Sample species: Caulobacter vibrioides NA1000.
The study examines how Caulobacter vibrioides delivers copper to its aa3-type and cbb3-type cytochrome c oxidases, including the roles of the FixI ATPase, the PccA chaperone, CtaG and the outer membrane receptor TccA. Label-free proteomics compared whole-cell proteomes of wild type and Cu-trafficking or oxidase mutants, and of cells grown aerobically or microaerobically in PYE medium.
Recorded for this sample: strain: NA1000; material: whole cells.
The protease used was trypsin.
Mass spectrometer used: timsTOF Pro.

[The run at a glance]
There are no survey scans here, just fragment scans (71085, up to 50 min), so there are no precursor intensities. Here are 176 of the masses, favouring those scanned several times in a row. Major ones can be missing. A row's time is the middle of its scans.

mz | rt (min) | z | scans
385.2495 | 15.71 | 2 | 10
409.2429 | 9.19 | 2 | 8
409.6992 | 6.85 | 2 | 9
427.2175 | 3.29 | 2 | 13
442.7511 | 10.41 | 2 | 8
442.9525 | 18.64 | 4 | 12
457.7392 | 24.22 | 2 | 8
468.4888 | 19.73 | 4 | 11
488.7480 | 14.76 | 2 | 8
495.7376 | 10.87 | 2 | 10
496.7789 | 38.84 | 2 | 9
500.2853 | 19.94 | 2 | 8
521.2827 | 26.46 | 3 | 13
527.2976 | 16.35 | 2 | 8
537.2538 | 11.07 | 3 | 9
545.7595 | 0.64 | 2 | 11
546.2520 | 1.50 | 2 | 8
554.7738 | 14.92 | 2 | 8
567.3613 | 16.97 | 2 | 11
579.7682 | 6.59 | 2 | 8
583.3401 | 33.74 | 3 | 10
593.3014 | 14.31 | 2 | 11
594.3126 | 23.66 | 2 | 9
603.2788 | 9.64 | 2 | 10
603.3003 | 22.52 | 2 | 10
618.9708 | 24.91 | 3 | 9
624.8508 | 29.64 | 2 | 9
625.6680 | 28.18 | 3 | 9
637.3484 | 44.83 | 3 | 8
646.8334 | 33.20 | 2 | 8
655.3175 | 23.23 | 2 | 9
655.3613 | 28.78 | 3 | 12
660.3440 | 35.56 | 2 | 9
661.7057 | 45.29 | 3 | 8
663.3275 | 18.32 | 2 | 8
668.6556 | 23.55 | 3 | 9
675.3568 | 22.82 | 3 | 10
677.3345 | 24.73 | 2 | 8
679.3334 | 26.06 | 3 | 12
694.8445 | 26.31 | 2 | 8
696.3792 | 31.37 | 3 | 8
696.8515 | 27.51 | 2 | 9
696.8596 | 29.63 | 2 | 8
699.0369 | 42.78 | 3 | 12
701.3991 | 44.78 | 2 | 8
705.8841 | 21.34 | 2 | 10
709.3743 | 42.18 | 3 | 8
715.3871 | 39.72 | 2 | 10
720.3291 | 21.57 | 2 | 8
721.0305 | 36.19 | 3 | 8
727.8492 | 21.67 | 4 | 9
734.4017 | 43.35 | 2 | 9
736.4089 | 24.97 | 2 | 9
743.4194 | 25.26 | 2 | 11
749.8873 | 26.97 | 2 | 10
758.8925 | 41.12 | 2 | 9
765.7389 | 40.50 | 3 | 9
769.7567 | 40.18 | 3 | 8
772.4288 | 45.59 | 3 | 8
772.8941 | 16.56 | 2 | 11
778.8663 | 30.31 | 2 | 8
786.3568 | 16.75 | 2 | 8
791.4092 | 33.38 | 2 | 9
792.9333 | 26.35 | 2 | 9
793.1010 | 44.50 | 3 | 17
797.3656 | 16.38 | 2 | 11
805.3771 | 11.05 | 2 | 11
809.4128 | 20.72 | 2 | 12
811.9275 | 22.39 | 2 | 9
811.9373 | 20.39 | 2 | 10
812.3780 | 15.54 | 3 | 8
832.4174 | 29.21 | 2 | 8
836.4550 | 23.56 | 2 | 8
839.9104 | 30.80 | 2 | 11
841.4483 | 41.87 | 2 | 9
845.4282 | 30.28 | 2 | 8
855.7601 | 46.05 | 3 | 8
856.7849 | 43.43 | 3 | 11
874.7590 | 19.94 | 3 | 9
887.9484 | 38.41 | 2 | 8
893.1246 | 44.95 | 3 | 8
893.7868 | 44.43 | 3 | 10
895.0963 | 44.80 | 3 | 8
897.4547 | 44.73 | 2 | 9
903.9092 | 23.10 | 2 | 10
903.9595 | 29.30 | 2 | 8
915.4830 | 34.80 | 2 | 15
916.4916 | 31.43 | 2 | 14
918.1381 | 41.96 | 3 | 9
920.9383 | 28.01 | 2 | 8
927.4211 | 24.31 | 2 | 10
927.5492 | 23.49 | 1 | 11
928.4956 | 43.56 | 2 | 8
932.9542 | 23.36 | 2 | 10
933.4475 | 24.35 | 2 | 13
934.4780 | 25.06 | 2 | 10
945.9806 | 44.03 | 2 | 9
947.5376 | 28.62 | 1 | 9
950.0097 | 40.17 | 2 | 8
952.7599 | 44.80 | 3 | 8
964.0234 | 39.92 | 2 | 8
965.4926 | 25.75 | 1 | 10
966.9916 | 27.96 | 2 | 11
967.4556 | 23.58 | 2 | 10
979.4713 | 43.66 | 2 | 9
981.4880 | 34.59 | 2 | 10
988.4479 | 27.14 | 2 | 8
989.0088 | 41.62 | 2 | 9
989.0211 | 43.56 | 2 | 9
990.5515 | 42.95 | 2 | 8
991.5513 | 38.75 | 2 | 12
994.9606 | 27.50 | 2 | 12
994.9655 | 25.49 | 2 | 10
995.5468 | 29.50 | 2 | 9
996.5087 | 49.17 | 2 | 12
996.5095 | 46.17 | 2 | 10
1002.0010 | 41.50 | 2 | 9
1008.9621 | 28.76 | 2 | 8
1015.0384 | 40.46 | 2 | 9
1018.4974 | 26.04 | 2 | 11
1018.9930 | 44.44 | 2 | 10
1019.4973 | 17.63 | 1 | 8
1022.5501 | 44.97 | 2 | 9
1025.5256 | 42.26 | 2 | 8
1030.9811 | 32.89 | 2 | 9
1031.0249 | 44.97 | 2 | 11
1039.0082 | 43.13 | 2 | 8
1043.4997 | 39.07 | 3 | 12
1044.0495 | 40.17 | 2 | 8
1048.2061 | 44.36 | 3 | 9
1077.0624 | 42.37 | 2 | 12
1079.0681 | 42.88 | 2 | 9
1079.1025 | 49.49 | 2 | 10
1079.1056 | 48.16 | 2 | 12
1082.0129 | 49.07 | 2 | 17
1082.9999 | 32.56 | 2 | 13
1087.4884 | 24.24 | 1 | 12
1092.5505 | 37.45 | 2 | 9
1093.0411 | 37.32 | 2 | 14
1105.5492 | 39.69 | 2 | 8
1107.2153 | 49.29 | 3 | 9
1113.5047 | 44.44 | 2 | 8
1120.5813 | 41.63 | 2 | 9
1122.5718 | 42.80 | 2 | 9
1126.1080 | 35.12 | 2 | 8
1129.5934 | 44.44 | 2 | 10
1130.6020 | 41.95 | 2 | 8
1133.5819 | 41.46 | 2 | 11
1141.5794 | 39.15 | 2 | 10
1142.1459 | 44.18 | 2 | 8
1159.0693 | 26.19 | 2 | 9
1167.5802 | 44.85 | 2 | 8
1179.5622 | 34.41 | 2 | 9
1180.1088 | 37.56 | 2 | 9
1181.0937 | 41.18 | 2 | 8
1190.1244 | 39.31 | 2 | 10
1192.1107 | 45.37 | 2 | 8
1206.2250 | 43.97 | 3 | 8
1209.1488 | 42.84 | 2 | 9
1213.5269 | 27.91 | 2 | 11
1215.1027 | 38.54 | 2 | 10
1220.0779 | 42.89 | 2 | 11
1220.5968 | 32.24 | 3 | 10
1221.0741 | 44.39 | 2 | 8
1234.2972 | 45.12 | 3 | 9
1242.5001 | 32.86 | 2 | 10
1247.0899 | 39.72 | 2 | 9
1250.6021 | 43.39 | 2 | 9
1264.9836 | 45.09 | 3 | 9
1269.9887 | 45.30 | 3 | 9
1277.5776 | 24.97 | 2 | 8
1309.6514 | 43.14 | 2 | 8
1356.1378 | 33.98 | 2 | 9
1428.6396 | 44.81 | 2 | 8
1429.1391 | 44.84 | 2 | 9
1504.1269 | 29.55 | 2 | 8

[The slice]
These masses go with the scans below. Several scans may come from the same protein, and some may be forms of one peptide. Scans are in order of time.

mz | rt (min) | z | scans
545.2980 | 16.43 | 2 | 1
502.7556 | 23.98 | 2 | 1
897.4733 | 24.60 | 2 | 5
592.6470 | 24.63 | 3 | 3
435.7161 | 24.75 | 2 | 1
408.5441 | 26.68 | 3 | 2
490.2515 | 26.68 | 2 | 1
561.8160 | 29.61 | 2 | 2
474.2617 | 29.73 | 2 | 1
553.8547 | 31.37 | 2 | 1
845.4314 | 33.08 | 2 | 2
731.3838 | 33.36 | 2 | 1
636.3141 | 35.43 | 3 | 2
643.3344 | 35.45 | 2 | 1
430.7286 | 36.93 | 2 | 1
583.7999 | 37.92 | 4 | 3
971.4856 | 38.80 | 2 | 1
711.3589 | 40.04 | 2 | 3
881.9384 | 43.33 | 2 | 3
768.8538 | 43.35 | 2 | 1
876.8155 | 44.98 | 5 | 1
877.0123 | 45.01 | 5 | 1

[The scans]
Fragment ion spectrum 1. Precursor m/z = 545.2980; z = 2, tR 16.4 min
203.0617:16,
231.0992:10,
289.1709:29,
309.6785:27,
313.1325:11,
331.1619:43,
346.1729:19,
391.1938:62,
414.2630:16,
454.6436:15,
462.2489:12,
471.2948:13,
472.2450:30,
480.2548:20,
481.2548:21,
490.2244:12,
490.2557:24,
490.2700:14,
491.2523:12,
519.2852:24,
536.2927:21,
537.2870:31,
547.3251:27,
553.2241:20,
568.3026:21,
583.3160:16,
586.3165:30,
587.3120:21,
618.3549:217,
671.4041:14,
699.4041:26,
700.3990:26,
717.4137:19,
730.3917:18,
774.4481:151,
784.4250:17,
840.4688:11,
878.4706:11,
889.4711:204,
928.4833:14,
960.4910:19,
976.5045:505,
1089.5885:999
Explained peaks:
391.19 y_3
490.26 y_4
618.35 y_5
309.68 y_5²⁺
717.41 y_6
774.45 y_7
889.47 y_8
976.50 y_9
472.25 b_5
699.40 b_7
700.40 y_6-NH3
583.32 b_6-NH3
671.40 a_7
536.29 parent-H2O²⁺
1089.59 parent
Peptide call: ISDGVKVSER [secure]
From: Elongation factor P (efp, B8H1A0)

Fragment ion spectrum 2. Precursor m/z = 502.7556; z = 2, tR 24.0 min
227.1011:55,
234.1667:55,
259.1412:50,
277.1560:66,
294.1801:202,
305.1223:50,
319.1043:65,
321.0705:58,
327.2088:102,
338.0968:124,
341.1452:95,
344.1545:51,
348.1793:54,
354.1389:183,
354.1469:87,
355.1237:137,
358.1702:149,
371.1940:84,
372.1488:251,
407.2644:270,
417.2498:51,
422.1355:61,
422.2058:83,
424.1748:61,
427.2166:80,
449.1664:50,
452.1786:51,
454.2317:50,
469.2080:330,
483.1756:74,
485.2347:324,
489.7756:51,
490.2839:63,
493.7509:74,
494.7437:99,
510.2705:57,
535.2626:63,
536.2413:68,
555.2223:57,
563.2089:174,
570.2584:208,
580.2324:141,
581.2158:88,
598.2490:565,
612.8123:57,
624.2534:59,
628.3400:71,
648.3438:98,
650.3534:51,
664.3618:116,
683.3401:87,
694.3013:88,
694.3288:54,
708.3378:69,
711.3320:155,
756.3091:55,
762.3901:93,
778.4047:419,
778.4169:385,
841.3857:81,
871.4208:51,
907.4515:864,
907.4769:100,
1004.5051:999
Explained peaks:
294.18 y_2
407.26 y_3
664.36 y_5
778.40 y_6
907.45 y_7
454.23 y_7²⁺
227.10 b_2
341.15 b_3
469.21 b_4
598.25 b_5
711.33 b_6
277.16 y_2-NH3
452.18 b_4-NH3
580.23 b_5-H2O
581.22 b_5-NH3
694.30 b_6-NH3
841.39 b_7-NH3
683.34 a_6
493.75 parent-H2O²⁺
1004.51 parent
354.14 int. ENQ-H2O
371.19 int. QEL
372.15 int. ENQ
485.23 int. NQEL
Peptide call: PENQELFK [secure]
From: UDP-galactopyranose mutase (CCNA_00465, A0A0H3C4Q9)

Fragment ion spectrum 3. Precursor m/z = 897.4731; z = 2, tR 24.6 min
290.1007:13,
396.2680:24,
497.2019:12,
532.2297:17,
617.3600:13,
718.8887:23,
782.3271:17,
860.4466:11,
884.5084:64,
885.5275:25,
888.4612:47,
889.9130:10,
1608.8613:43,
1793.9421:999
Explained peaks:
617.36 y_6
884.51 y_9
718.89 y_14²⁺
1608.86 y_16
532.23 b_6
782.33 b_8
860.45 y_17-NH3²⁺
888.46 parent-H2O²⁺
1793.94 parent
Peptide call: GQTASSSYKPAVLSNGVK [probable]
From: Elongation factor P (efp, B8H1A0)

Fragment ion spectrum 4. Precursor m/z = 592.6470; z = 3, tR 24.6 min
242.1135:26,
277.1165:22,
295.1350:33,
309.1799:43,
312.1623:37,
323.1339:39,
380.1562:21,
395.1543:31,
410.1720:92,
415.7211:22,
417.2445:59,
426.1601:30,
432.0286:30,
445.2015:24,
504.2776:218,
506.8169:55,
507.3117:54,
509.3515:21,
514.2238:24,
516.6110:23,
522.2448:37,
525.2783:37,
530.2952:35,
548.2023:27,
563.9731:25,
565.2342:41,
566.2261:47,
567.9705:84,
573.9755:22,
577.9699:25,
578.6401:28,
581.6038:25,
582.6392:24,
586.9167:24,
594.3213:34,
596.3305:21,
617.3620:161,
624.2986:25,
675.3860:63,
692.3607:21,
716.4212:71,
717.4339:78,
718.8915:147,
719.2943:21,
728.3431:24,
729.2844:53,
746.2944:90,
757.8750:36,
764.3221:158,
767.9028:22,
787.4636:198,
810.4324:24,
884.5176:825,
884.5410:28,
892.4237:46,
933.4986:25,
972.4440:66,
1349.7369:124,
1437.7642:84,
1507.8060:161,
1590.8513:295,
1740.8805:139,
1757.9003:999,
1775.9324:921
Relative to scan 3, this peptide measures about 18.01 Da lighter. Recurring here: that scan's y_6, y_9 and y_14²⁺. Shifted by that mass: scan 3's b_6 to 514.22, b_8 to 764.32, y_16 to 1590.85.
Explained peaks:
417.24 y_4
504.28 y_5
617.36 y_6
309.18 y_6²⁺
716.42 y_7
787.46 y_8
884.52 y_9
506.82 y_10²⁺
1349.74 y_13
675.39 y_13²⁺
718.89 y_14²⁺
1507.81 y_15
1590.85 y_16
514.22 b_6
764.32 b_8
892.42 b_9
323.13 b_4-NH3
410.17 b_5-NH3
972.44 b_10-NH3
522.24 b_11-NH3²⁺
1775.93 parent
242.11 int. T(-h2o)AS
Peptide call: GQT(-h2o)ASSSYKPAVLSNGVK [probable]
From: Elongation factor P (efp, B8H1A0)

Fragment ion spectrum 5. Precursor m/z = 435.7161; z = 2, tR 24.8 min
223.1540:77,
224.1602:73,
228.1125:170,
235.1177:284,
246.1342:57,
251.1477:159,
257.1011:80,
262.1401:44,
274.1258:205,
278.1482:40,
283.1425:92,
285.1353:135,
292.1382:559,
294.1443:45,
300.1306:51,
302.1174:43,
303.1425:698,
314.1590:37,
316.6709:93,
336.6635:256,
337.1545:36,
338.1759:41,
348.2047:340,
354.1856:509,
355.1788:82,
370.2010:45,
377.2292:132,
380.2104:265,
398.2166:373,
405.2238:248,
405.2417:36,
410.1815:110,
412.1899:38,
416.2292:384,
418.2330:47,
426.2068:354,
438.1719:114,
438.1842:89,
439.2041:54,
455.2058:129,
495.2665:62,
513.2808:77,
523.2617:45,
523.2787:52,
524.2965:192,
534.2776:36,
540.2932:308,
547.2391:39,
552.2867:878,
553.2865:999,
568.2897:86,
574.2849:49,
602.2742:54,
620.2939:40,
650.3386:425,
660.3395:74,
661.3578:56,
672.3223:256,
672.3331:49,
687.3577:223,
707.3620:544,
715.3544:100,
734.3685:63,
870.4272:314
Explained peaks:
303.14 y_2
416.23 y_3
553.29 y_4
650.34 y_5
707.36 y_6
354.19 y_6²⁺
455.21 b_4
568.29 b_5
715.35 b_6
285.14 y_2-H2O
398.22 y_3-H2O
300.13 b_3-H2O
540.29 a_5
687.36 a_6
870.43 parent
292.14 int. GPH
348.20 int. PHI
405.22 int. GPHI
Peptide call: YGPHIFH [secure]
From: UDP-galactopyranose mutase (CCNA_00465, A0A0H3C4Q9)

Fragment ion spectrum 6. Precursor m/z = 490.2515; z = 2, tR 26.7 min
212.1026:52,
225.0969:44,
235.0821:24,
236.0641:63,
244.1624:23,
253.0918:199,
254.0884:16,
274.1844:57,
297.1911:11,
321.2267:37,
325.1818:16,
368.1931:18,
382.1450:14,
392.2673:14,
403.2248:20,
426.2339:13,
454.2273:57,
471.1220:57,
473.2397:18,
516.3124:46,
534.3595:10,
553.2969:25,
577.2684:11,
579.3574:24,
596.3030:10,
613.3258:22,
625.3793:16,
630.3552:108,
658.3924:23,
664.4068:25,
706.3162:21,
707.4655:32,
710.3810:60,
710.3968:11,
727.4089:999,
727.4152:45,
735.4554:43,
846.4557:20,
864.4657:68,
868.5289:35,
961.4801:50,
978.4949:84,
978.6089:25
Explained peaks:
274.18 y_2
403.22 y_3
516.31 y_4
630.36 y_5
727.41 y_6
864.47 y_7
253.09 b_2
577.27 b_5
706.32 b_6
613.33 y_5-NH3
710.38 y_6-NH3
846.46 y_7-H2O
235.08 b_2-H2O
225.10 a_2
212.10 int. PN
454.23 int. PNIE
553.30 int. PNIEV
Peptide call: DHPNIEVR [secure]
From: UDP-galactopyranose mutase (CCNA_00465, A0A0H3C4Q9)

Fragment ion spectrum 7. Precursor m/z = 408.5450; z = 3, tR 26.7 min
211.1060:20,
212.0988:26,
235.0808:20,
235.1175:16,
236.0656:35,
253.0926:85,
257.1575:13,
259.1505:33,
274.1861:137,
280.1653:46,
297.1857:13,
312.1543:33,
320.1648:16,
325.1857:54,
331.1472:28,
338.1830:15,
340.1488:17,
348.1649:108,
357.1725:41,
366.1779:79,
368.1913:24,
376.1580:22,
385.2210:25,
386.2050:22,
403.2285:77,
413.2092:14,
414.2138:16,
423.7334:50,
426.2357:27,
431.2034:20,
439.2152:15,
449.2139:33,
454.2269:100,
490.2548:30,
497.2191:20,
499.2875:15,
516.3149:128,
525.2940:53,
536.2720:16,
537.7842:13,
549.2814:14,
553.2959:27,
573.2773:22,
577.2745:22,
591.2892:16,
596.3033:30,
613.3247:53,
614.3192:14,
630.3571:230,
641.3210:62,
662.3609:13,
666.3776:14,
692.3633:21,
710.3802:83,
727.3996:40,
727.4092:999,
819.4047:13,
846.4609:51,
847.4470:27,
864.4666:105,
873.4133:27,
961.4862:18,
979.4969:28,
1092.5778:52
Relative to scan 6, this peptide measures about 244.12 Da heavier. Recurring here: scan 6's y_2, y_3, y_4, y_5, y_6 and y_7. Shifted by that mass: scan 6's b_2 to 497.22 (b_4 here).
Explained peaks:
274.19 y_2
403.23 y_3
516.31 y_4
630.36 y_5
727.41 y_6
864.47 y_7
979.50 y_8
490.25 y_8²⁺
1092.58 y_9
497.22 b_4
257.16 y_2-NH3
385.22 y_3-H2O
386.21 y_3-NH3
499.29 y_4-NH3
613.32 y_5-NH3
710.38 y_6-NH3
846.46 y_7-H2O
847.45 y_7-NH3
423.73 y_7-H2O²⁺
961.49 y_8-H2O
537.78 y_9-H2O²⁺
235.12 int. HP
253.09 int. DH
325.19 int. PNI
366.18 int. LDH
454.23 int. PNIE
553.30 int. PNIEV
Peptide call: MLDHPNIEVR [secure]
From: UDP-galactopyranose mutase (CCNA_00465, A0A0H3C4Q9)

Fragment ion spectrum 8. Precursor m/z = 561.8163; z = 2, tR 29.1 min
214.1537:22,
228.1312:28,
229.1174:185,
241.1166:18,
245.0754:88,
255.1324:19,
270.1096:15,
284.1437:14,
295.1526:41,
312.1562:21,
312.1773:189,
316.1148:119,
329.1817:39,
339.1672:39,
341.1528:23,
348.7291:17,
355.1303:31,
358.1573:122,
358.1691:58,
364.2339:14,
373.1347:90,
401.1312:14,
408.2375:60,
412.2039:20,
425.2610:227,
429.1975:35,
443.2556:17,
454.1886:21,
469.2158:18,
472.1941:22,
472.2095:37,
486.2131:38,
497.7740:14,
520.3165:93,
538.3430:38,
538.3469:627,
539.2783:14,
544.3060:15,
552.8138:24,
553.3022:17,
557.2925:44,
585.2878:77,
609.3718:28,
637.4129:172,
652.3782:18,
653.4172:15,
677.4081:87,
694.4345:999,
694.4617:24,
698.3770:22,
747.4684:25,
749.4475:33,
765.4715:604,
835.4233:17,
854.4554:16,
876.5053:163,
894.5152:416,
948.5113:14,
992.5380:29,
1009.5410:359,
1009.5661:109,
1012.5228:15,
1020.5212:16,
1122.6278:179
Explained peaks:
312.18 y_2
425.26 y_3
538.35 y_4
637.41 y_5
694.43 y_6
765.47 y_7
894.52 y_8
1009.54 y_9
229.12 b_2
358.16 b_3
429.20 b_4
486.21 b_5
585.29 b_6
698.38 b_7
948.51 b_9
295.15 y_2-NH3
408.24 y_3-NH3
677.41 y_6-NH3
876.51 y_8-H2O
557.29 a_6
552.81 parent-H2O²⁺
553.30 parent-NH3²⁺
1122.63 parent
245.08 int. DE
316.11 int. DEA
364.23 int. LLH
373.13 int. DEAG
Peptide call: LDEAGVLLHR [secure]
From: UDP-galactopyranose mutase (CCNA_00465, A0A0H3C4Q9)

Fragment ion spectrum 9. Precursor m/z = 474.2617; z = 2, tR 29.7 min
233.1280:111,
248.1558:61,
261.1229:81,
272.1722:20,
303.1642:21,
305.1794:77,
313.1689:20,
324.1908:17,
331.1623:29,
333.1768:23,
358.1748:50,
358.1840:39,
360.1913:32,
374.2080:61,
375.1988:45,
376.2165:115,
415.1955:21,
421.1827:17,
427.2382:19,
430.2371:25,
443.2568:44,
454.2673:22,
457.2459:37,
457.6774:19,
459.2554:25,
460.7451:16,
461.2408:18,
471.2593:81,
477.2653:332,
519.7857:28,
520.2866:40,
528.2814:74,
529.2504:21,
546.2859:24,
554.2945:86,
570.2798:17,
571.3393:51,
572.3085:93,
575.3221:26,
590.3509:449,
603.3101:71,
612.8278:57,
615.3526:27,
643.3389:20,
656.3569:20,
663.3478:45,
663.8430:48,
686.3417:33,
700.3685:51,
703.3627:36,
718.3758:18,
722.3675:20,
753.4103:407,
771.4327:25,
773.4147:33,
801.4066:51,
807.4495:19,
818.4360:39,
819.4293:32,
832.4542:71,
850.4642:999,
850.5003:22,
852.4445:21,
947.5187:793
Explained peaks:
248.16 y_2
305.18 y_3
376.22 y_4
477.27 y_5
590.35 y_6
753.41 y_7
850.46 y_8
358.17 b_3
471.26 b_4
572.31 b_5
643.34 b_6
700.37 b_7
801.41 b_8
459.26 y_5-H2O
832.45 y_8-H2O
554.29 b_5-H2O
773.41 a_8
947.52 parent
233.13 int. PY-CO
261.12 int. PY
331.16 int. TAGT
374.21 int. PYI
546.29 int. PYITA
603.31 int. PYITAG
Peptide call: PPYITAGTK [secure]
From: Elongation factor P (efp, B8H1A0)

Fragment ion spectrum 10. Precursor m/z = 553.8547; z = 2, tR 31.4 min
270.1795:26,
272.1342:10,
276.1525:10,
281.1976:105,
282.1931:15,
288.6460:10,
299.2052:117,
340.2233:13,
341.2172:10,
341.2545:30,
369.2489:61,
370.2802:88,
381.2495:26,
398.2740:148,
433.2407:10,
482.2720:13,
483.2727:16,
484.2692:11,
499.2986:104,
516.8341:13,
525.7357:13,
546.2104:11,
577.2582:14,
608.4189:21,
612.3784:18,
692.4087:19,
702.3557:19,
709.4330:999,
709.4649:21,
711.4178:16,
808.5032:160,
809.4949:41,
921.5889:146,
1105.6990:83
Explained peaks:
499.30 y_4
612.38 y_5
709.43 y_6
808.50 y_7
921.59 y_8
299.21 b_3
398.27 b_4
608.42 b_6
272.13 y_2-NH3
482.27 y_4-NH3
692.41 y_6-NH3
516.83 y_9-NH3²⁺
281.20 b_3-H2O
381.25 b_4-NH3
370.28 a_4
341.25 int. KLV
Peptide call: GKLVPIPINR [secure]
From: UDP-galactopyranose mutase (CCNA_00465, A0A0H3C4Q9)

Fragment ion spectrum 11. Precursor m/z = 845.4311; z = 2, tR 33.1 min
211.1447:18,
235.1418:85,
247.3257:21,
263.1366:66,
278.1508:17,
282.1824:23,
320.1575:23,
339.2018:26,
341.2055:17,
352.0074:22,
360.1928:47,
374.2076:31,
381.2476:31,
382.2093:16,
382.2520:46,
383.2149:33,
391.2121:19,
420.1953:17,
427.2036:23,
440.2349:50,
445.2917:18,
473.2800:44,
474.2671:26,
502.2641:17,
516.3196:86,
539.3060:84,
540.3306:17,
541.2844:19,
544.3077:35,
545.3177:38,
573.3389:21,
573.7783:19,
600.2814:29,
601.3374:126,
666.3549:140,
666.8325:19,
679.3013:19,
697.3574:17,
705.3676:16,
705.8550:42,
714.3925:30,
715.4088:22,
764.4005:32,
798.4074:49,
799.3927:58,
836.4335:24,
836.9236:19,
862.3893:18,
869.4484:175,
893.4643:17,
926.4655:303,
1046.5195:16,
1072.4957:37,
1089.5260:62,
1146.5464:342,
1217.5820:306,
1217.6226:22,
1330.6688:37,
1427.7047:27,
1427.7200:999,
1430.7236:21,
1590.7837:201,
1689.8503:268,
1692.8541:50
Explained peaks:
383.21 y_3
440.23 y_4
539.31 y_5
798.41 y_7
869.45 y_8
926.47 y_9
1089.53 y_10
1146.55 y_11
573.78 y_11²⁺
1217.58 y_12
1330.67 y_13
1427.72 y_14
1590.78 y_15
263.14 b_2
360.19 b_3
473.28 b_4
544.31 b_5
601.34 b_6
764.40 b_7
1072.50 y_10-NH3
705.86 y_14-NH3²⁺
235.14 a_2
516.32 a_5
573.34 a_6
836.43 parent-H2O²⁺
836.92 parent-NH3²⁺
1689.85 parent
211.14 int. PI
282.18 int. PIA
339.20 int. PIAG
374.21 int. YPI
502.26 int. PIAGY
Peptide call: VYPIAGYGAMQVGAHR [secure]
From: DUF4440 domain-containing protein (CCNA_00934, A0A0H3C5Z6)

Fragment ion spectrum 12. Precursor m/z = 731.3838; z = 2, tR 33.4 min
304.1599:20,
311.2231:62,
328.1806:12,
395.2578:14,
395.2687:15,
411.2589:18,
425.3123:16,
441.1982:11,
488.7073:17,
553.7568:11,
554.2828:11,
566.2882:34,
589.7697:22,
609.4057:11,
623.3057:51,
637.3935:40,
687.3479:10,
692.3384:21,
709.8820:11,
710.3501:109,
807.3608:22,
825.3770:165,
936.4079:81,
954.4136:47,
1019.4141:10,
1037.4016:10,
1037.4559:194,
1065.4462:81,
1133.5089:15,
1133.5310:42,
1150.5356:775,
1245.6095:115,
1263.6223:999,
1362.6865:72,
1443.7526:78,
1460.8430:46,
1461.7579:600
Explained peaks:
304.16 y_2
566.29 y_4
710.35 y_6
825.38 y_7
954.41 y_8
1037.46 y_9
1150.54 y_10
1263.62 y_11
1362.69 y_12
425.31 b_4
637.39 b_6
692.34 y_6-H2O
807.36 y_7-H2O
936.41 y_8-H2O
1133.51 y_10-NH3
1245.61 y_11-H2O
623.31 y_11-H2O²⁺
1461.76 parent
441.20 int. LT(-h2o)ED
Peptide call: VVILT(-h2o)EDGSYVER [probable]
From: Elongation factor P (efp, B8H1A0)

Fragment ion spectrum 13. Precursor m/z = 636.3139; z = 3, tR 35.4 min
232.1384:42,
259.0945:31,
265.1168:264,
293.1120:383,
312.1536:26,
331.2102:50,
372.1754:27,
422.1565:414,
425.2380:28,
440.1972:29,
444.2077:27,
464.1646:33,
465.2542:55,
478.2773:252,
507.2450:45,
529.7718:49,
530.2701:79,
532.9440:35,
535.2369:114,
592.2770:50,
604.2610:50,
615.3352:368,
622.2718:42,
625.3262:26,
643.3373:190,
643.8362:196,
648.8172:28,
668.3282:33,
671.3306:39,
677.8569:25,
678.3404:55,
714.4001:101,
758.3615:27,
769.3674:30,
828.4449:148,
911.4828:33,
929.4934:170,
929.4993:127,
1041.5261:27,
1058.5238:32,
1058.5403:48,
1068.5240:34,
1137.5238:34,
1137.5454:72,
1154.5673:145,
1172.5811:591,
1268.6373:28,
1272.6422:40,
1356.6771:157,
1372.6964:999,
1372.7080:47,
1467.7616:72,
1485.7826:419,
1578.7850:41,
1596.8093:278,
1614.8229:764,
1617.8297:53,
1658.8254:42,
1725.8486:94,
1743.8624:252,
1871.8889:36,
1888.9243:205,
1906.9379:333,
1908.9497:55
Explained peaks:
232.14 y_2
331.21 y_3
478.28 y_4
615.34 y_5
714.40 y_6
828.44 y_7
929.49 y_8
465.25 y_8²⁺
1058.54 y_9
529.77 y_9²⁺
1172.58 y_10
643.34 y_11²⁺
1372.70 y_12
1485.78 y_13
1614.82 y_14
1743.86 y_15
293.11 b_2
422.16 b_3
535.24 b_4
622.27 b_5
911.48 y_8-H2O
1154.57 y_10-H2O
1268.64 y_11-NH3
678.34 y_12-NH3²⁺
1467.76 y_13-H2O
1596.81 y_14-H2O
1725.85 y_15-H2O
604.26 b_5-H2O
265.12 a_2
507.25 a_4
1906.94 parent
259.09 int. EE
372.18 int. EEL
444.21 int. SLNE
643.84 y_11²⁺ iso1
Peptide call: YEELSLNETNVHFVGR [secure]
From: UDP-galactopyranose mutase (CCNA_00465, A0A0H3C4Q9)

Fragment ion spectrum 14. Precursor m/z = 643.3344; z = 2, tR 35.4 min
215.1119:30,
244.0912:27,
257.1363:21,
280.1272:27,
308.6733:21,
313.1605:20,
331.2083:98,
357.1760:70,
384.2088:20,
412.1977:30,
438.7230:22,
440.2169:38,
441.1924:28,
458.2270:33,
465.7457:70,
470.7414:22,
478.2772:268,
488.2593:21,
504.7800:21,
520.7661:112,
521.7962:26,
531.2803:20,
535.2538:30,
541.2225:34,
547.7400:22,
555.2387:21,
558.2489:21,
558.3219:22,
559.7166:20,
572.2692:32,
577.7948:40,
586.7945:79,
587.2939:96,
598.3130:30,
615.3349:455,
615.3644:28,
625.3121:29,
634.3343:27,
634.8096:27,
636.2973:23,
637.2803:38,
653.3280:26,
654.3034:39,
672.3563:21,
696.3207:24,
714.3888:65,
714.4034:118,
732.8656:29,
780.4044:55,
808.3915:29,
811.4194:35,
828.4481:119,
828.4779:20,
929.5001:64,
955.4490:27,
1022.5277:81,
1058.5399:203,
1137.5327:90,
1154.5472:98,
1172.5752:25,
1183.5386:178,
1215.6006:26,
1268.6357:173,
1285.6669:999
Relative to scan 13, this peptide measures about 621.27 Da lighter. Shared peaks include scan 13's y_3, y_4, y_5, y_6, y_7, y_8, y_9 and y_10.
Explained peaks:
331.21 y_3
478.28 y_4
615.33 y_5
714.40 y_6
828.45 y_7
929.50 y_8
1058.54 y_9
1172.58 y_10
586.79 y_10²⁺
357.18 b_3
458.23 b_4
572.27 b_5
808.39 b_7
955.45 b_8
215.11 y_2-NH3
598.31 y_5-NH3
811.42 y_7-NH3
520.77 y_9-H2O²⁺
577.79 y_10-H2O²⁺
440.22 b_4-H2O
441.19 b_4-NH3
555.24 b_5-NH3
653.33 b_6-H2O
654.30 b_6-NH3
780.40 a_7
634.33 parent-H2O²⁺
1285.67 parent
244.09 int. NE
587.29 y_10²⁺ iso1
Peptide call: LNETNVHFVGR [secure]
From: UDP-galactopyranose mutase (CCNA_00465, A0A0H3C4Q9)

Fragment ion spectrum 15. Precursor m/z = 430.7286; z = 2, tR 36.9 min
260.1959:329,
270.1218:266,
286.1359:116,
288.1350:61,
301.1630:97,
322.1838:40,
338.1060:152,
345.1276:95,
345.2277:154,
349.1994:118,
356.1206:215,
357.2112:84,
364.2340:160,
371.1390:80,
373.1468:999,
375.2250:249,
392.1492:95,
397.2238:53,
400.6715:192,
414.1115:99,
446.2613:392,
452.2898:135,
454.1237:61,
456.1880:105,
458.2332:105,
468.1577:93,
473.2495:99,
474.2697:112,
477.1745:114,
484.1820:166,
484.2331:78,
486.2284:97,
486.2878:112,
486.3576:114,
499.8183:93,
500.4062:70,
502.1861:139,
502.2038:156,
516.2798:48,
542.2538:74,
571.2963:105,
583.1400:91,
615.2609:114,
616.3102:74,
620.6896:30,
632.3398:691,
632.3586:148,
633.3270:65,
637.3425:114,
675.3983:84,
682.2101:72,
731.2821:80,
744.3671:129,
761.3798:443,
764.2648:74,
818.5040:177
Explained peaks:
260.20 y_2
375.23 y_3
446.26 y_4
632.34 y_5
761.38 y_6
486.23 b_4
357.21 y_3-H2O
744.37 y_6-NH3
373.15 int. WAD
Peptide call: VEWADIK [secure]
From: UDP-galactopyranose mutase (CCNA_00465, A0A0H3C4Q9)

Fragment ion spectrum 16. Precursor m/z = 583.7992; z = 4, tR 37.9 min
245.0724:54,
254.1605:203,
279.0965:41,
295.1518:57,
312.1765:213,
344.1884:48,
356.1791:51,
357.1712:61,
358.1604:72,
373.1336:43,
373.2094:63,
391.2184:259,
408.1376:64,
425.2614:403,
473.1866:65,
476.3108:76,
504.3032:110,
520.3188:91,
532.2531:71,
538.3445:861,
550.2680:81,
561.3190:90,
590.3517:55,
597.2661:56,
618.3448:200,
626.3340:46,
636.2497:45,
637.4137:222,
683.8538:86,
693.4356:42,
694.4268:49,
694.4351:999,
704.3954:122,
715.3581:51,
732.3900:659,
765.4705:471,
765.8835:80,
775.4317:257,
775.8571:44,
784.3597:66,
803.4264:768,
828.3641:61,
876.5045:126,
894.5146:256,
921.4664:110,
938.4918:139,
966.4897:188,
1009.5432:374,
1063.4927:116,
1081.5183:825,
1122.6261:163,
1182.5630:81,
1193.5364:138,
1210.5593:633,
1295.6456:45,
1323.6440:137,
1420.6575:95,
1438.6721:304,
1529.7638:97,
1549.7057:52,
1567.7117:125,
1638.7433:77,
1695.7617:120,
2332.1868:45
Against scan 8, the neutral mass is about 1209.55 Da heavier. The peaks in common include scan 8's y_2, y_3, y_4, y_5, y_6, y_7, y_8 and y_9. Moved by the same mass: that scan's b_2 to 1438.67 (b_13 here), b_3 to 1567.71 (b_14 here), b_4 to 1638.74 (b_15 here), b_5 to 1695.76 (b_16 here).
Explained peaks:
312.18 y_2
425.26 y_3
538.34 y_4
637.41 y_5
694.44 y_6
765.47 y_7
894.51 y_8
1009.54 y_9
1122.63 y_10
626.33 y_11²⁺
683.85 y_12²⁺
1529.76 y_13
254.16 b_2
391.22 b_3
504.30 b_4
561.32 b_5
618.34 b_6
732.39 b_7
803.43 b_8
966.49 b_9
1081.52 b_10
1210.56 b_11
1323.64 b_12
1438.67 b_13
1567.71 b_14
784.36 b_14²⁺
1638.74 b_15
1695.76 b_16
295.15 y_2-NH3
876.50 y_8-H2O
373.21 b_3-H2O
715.36 b_7-NH3
532.25 b_10-H2O²⁺
1193.54 b_11-NH3
597.27 b_11-NH3²⁺
1420.66 b_13-H2O
1549.71 b_14-H2O
476.31 a_4
590.35 a_6
704.40 a_7
775.43 a_8
938.49 a_9
1182.56 a_11
1295.65 a_12
2332.19 parent
279.10 int. YD
358.16 int. DEL
373.13 int. DEAG
408.14 int. YDE
473.19 int. DELD
Peptide call: RPHIGGNAYDELDEAGVLLHR [secure]
From: UDP-galactopyranose mutase (CCNA_00465, A0A0H3C4Q9)

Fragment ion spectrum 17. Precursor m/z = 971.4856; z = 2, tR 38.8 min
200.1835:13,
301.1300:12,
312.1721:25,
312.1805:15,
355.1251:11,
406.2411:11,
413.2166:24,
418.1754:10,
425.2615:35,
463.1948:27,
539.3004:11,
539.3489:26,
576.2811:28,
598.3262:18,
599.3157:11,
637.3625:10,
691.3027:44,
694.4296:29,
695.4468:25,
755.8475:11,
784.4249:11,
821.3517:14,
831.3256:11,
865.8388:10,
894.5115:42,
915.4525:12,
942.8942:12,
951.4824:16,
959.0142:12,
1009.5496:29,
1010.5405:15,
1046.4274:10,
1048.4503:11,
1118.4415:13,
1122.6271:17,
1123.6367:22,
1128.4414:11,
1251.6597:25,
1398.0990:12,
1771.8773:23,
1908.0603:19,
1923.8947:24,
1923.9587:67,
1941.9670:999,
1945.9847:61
Compared with scan 16, this peptide measures about 390.21 Da lighter. Shared peaks include scan 16's y_2, y_3, y_6, y_8, y_9 and y_10. Moved by the same mass: that scan's b_8 to 413.22 (b_5 here), b_9 to 576.28 (b_6 here), b_10 to 691.30 (b_7 here), b_13 to 1048.45 (b_10 here).
Explained peaks:
312.18 y_2
425.26 y_3
694.43 y_6
894.51 y_8
1009.55 y_9
1122.63 y_10
1251.66 y_11
1771.88 y_16
413.22 b_5
576.28 b_6
691.30 b_7
1048.45 b_10
1941.97 parent
1123.64 y_10 iso1
Peptide call: IGGNAYDELDEAGVLLHR [secure]
From: UDP-galactopyranose mutase (CCNA_00465, A0A0H3C4Q9)

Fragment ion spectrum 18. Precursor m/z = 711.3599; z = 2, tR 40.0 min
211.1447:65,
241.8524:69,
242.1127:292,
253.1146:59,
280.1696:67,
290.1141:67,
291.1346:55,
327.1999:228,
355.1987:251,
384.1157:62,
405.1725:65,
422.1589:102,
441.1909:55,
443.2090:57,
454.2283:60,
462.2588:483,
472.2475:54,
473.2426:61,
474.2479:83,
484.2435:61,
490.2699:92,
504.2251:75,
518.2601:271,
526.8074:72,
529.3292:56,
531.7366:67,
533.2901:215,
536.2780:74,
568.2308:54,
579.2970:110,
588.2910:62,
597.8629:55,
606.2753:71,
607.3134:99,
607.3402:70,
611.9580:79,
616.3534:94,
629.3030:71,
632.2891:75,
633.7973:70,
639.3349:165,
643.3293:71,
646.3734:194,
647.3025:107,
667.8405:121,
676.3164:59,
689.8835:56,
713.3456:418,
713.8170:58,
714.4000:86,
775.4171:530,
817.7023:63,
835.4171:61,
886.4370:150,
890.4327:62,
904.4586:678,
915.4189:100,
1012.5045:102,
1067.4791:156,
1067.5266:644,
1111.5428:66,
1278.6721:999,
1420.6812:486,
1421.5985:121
Explained peaks:
462.26 y_4
533.29 y_5
646.37 y_6
775.42 y_7
904.46 y_8
1067.53 y_9
639.33 y_11²⁺
667.84 y_12²⁺
242.11 b_3
355.20 b_4
518.26 b_5
647.30 b_6
886.44 y_8-H2O
629.30 b_6-H2O
327.20 a_4
211.14 int. PL
443.21 int. EELA
632.29 int. PLYEE
Peptide call: SGPLYEELASLDK [secure]
From: DUF4440 domain-containing protein (CCNA_00934, A0A0H3C5Z6)

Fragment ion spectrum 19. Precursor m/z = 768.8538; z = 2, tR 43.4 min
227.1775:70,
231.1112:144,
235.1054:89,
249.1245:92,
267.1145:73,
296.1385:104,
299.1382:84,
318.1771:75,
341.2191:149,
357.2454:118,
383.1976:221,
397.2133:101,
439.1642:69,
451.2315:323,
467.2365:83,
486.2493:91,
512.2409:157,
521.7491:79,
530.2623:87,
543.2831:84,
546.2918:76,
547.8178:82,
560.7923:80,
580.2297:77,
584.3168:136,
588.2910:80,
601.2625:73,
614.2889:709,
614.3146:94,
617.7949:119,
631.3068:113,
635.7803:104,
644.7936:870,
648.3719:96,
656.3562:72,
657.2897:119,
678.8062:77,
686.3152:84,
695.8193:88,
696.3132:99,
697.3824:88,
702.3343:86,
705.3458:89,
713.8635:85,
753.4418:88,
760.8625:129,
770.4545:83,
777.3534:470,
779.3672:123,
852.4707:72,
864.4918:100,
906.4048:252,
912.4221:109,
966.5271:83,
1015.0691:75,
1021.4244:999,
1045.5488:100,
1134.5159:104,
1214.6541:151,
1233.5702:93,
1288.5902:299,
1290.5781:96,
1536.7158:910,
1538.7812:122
Explained peaks:
451.23 y_3
614.29 y_4
777.35 y_5
906.40 y_6
1021.42 y_7
1134.52 y_8
1288.59 y_10
644.79 y_10²⁺
249.12 b_2
631.31 b_6
635.78 y_10-H2O²⁺
686.32 y_11-H2O²⁺
231.11 b_2-H2O
Peptide call: FTGPIDEYYEFR [secure]
From: UDP-galactopyranose mutase (CCNA_00465, A0A0H3C4Q9)

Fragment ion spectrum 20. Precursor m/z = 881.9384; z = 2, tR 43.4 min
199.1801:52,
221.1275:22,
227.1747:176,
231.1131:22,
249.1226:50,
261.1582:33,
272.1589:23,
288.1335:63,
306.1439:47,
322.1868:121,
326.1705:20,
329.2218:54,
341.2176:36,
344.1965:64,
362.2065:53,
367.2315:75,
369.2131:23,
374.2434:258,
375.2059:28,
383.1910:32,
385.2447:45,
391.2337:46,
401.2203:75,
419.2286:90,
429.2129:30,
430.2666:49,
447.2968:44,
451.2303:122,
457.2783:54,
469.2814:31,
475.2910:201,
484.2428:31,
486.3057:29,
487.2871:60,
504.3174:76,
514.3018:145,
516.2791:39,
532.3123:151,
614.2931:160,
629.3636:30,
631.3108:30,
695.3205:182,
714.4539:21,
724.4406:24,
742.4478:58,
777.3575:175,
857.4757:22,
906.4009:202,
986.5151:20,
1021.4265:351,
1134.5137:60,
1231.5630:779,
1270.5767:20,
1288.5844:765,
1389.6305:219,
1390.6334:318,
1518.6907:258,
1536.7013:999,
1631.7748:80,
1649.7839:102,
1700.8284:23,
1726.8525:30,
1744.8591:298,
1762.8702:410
Relative to scan 19, this peptide measures about 226.17 Da heavier. Recurring here: scan 19's y_3, y_4, y_5, y_6, y_7, y_8 and y_10. Moved by the same mass: that scan's b_2 to 475.29 (b_4 here), b_6 to 857.48 (b_8 here).
Explained peaks:
322.19 y_2
451.23 y_3
614.29 y_4
777.36 y_5
906.40 y_6
1021.43 y_7
1134.51 y_8
1231.56 y_9
1288.58 y_10
1389.63 y_11
695.32 y_11²⁺
1536.70 y_12
1649.78 y_13
227.17 b_2
374.24 b_3
475.29 b_4
532.31 b_5
629.36 b_6
742.45 b_7
857.48 b_8
986.52 b_9
1270.58 y_10-H2O
1518.69 y_12-H2O
1631.77 y_13-H2O
457.28 b_4-H2O
514.30 b_5-H2O
724.44 b_7-H2O
199.18 a_2
447.30 a_4
504.32 a_5
714.45 a_7
1762.87 parent
221.13 int. FT-CO
231.11 int. FT-H2O
249.12 int. FT
261.16 int. IF
288.13 int. FTG-H2O
306.14 int. FTG
326.17 int. PID
344.20 int. IFT-H2O
362.21 int. IFT
369.21 int. TGPI
383.19 int. GPID
419.23 int. IFTG
1390.63 y_11 iso1
Peptide call: IIFTGPIDEYYEFR [secure]
From: UDP-galactopyranose mutase (CCNA_00465, A0A0H3C4Q9)

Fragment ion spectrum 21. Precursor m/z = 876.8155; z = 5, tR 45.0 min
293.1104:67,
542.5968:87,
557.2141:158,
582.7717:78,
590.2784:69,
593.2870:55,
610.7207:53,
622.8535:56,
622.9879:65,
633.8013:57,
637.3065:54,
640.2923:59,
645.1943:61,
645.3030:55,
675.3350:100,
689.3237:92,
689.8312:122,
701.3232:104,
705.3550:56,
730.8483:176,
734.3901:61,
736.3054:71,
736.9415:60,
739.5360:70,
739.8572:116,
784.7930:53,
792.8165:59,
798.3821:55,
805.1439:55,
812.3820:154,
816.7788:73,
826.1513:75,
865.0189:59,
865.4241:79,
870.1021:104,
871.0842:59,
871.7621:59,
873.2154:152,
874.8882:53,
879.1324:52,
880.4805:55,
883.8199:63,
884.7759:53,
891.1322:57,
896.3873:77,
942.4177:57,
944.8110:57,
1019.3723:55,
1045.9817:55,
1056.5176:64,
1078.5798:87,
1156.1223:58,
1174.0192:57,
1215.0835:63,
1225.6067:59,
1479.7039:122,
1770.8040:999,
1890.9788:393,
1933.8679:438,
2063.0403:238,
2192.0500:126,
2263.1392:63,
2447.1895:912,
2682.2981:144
Explained peaks:
734.39 y_12²⁺
1890.98 y_15
2063.04 y_17
2192.05 y_18
2263.14 y_19
2447.19 y_21
689.32 b_12²⁺
739.86 b_13²⁺
1770.80 b_15
1933.87 b_16
645.30 b_16³⁺
1215.08 y_21-H2O²⁺
730.85 b_13-H2O²⁺
812.38 b_14-H2O²⁺
873.22 parent-H2O⁵⁺
689.83 b_12²⁺ iso1
Peptide call: HLTGQDHSWTTITYEYPSAEGDPYYPIPRPENQELFK [probable]
From: UDP-galactopyranose mutase (CCNA_00465, A0A0H3C4Q9)

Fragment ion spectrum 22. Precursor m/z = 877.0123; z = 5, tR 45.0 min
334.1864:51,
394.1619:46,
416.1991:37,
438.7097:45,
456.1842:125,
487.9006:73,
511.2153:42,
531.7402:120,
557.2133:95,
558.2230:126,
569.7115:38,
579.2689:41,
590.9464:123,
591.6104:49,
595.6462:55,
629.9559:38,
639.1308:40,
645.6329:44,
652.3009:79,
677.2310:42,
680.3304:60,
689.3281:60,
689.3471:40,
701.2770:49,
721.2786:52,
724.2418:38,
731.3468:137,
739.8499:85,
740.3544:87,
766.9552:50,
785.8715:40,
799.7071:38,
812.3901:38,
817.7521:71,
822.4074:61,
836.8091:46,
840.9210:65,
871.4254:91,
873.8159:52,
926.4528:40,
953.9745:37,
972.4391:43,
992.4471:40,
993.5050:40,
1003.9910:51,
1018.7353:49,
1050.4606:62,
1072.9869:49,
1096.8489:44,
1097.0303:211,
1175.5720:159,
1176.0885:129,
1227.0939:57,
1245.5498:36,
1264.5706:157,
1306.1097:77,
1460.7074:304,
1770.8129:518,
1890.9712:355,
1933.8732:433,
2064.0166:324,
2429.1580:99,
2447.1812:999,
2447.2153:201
Explained peaks:
1890.97 y_15
731.35 y_18³⁺
1175.57 y_20²⁺
2447.18 y_21
652.30 b_6
438.71 b_8²⁺
531.74 b_9²⁺
1264.57 b_11
689.33 b_12²⁺
739.85 b_13²⁺
1770.81 b_15
590.95 b_15³⁺
1933.87 b_16
1245.55 b_22²⁺
2429.16 y_21-H2O
334.19 b_3-H2O
680.33 b_12-H2O²⁺
1460.71 b_13-H2O
812.39 b_14-H2O²⁺
1050.46 b_18-H2O²⁺
394.16 int. TYE
740.35 b_13²⁺ iso1
Peptide call: HLTGQDHSWTTITYEYPSAEGDPYYPIPRPENQELFK at M+1 [favoured] or HLTGQDHSWTTITYEYPSAEGDPYYPIPRPEN(deam)QELFK [outside chance] or HLTGQDHSWTTITYEYPSAEGDPYYPIPRPENQ(deam)ELFK [outside chance]
From: UDP-galactopyranose mutase (CCNA_00465, A0A0H3C4Q9)

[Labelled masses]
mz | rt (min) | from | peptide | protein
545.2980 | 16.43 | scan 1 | ISDGVKVSER | efp
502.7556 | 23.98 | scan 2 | PENQELFK | UDP-galactopyranose mutase (A0A0H3C4Q9)
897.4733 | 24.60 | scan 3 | GQTASSSYKPAVLSNGVK | efp
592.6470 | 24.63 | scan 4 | GQT(-h2o)ASSSYKPAVLSNGVK | efp
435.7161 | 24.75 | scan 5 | YGPHIFH | UDP-galactopyranose mutase (A0A0H3C4Q9)
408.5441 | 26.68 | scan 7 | MLDHPNIEVR | UDP-galactopyranose mutase (A0A0H3C4Q9)
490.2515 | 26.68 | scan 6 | DHPNIEVR | UDP-galactopyranose mutase (A0A0H3C4Q9)
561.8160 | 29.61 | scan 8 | LDEAGVLLHR | UDP-galactopyranose mutase (A0A0H3C4Q9)
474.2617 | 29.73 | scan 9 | PPYITAGTK | efp
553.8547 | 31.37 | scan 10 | GKLVPIPINR | UDP-galactopyranose mutase (A0A0H3C4Q9)
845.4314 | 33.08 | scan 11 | VYPIAGYGAMQVGAHR | DUF4440 domain-containing protein (A0A0H3C5Z6)
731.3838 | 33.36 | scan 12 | VVILT(-h2o)EDGSYVER | efp
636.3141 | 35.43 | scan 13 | YEELSLNETNVHFVGR | UDP-galactopyranose mutase (A0A0H3C4Q9)
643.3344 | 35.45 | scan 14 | LNETNVHFVGR | UDP-galactopyranose mutase (A0A0H3C4Q9)
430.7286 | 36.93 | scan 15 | VEWADIK | UDP-galactopyranose mutase (A0A0H3C4Q9)
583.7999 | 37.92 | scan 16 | RPHIGGNAYDELDEAGVLLHR | UDP-galactopyranose mutase (A0A0H3C4Q9)
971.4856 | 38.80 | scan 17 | IGGNAYDELDEAGVLLHR | UDP-galactopyranose mutase (A0A0H3C4Q9)
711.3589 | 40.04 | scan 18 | SGPLYEELASLDK | DUF4440 domain-containing protein (A0A0H3C5Z6)
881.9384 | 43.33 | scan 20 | IIFTGPIDEYYEFR | UDP-galactopyranose mutase (A0A0H3C4Q9)
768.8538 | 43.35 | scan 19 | FTGPIDEYYEFR | UDP-galactopyranose mutase (A0A0H3C4Q9)
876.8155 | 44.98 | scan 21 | HLTGQDHSWTTITYEYPSAEGDPYYPIPRPENQELFK | UDP-galactopyranose mutase (A0A0H3C4Q9)
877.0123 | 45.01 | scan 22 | HLTGQDHSWTTITYEYPSAEGDPYYPIPRPENQELFK at M+1 (modification uncertain) | UDP-galactopyranose mutase (A0A0H3C4Q9)

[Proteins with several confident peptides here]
- Scans 1, 3, 4, 9 and 12: 4 peptides of Elongation factor P (efp, B8H1A0). These scans cover residues 45-54, 143-160 and 164-185 of its 188 residues.
- Scans 2, 5, 6, 7, 8, 10, 13, 14, 15, 16, 17, 19, 20, 21 and 22: 14 peptides of UDP-galactopyranose mutase (CCNA_00465, A0A0H3C4Q9). These scans cover residues 39-66, 95-104, 208-217, 220-226, 234-247, 291-327 and 329-344 of its 370 residues.
- Scans 11 and 18: 2 peptides of DUF4440 domain-containing protein (CCNA_00934, A0A0H3C5Z6). These scans cover residues 38-50 and 116-131 of its 173 residues.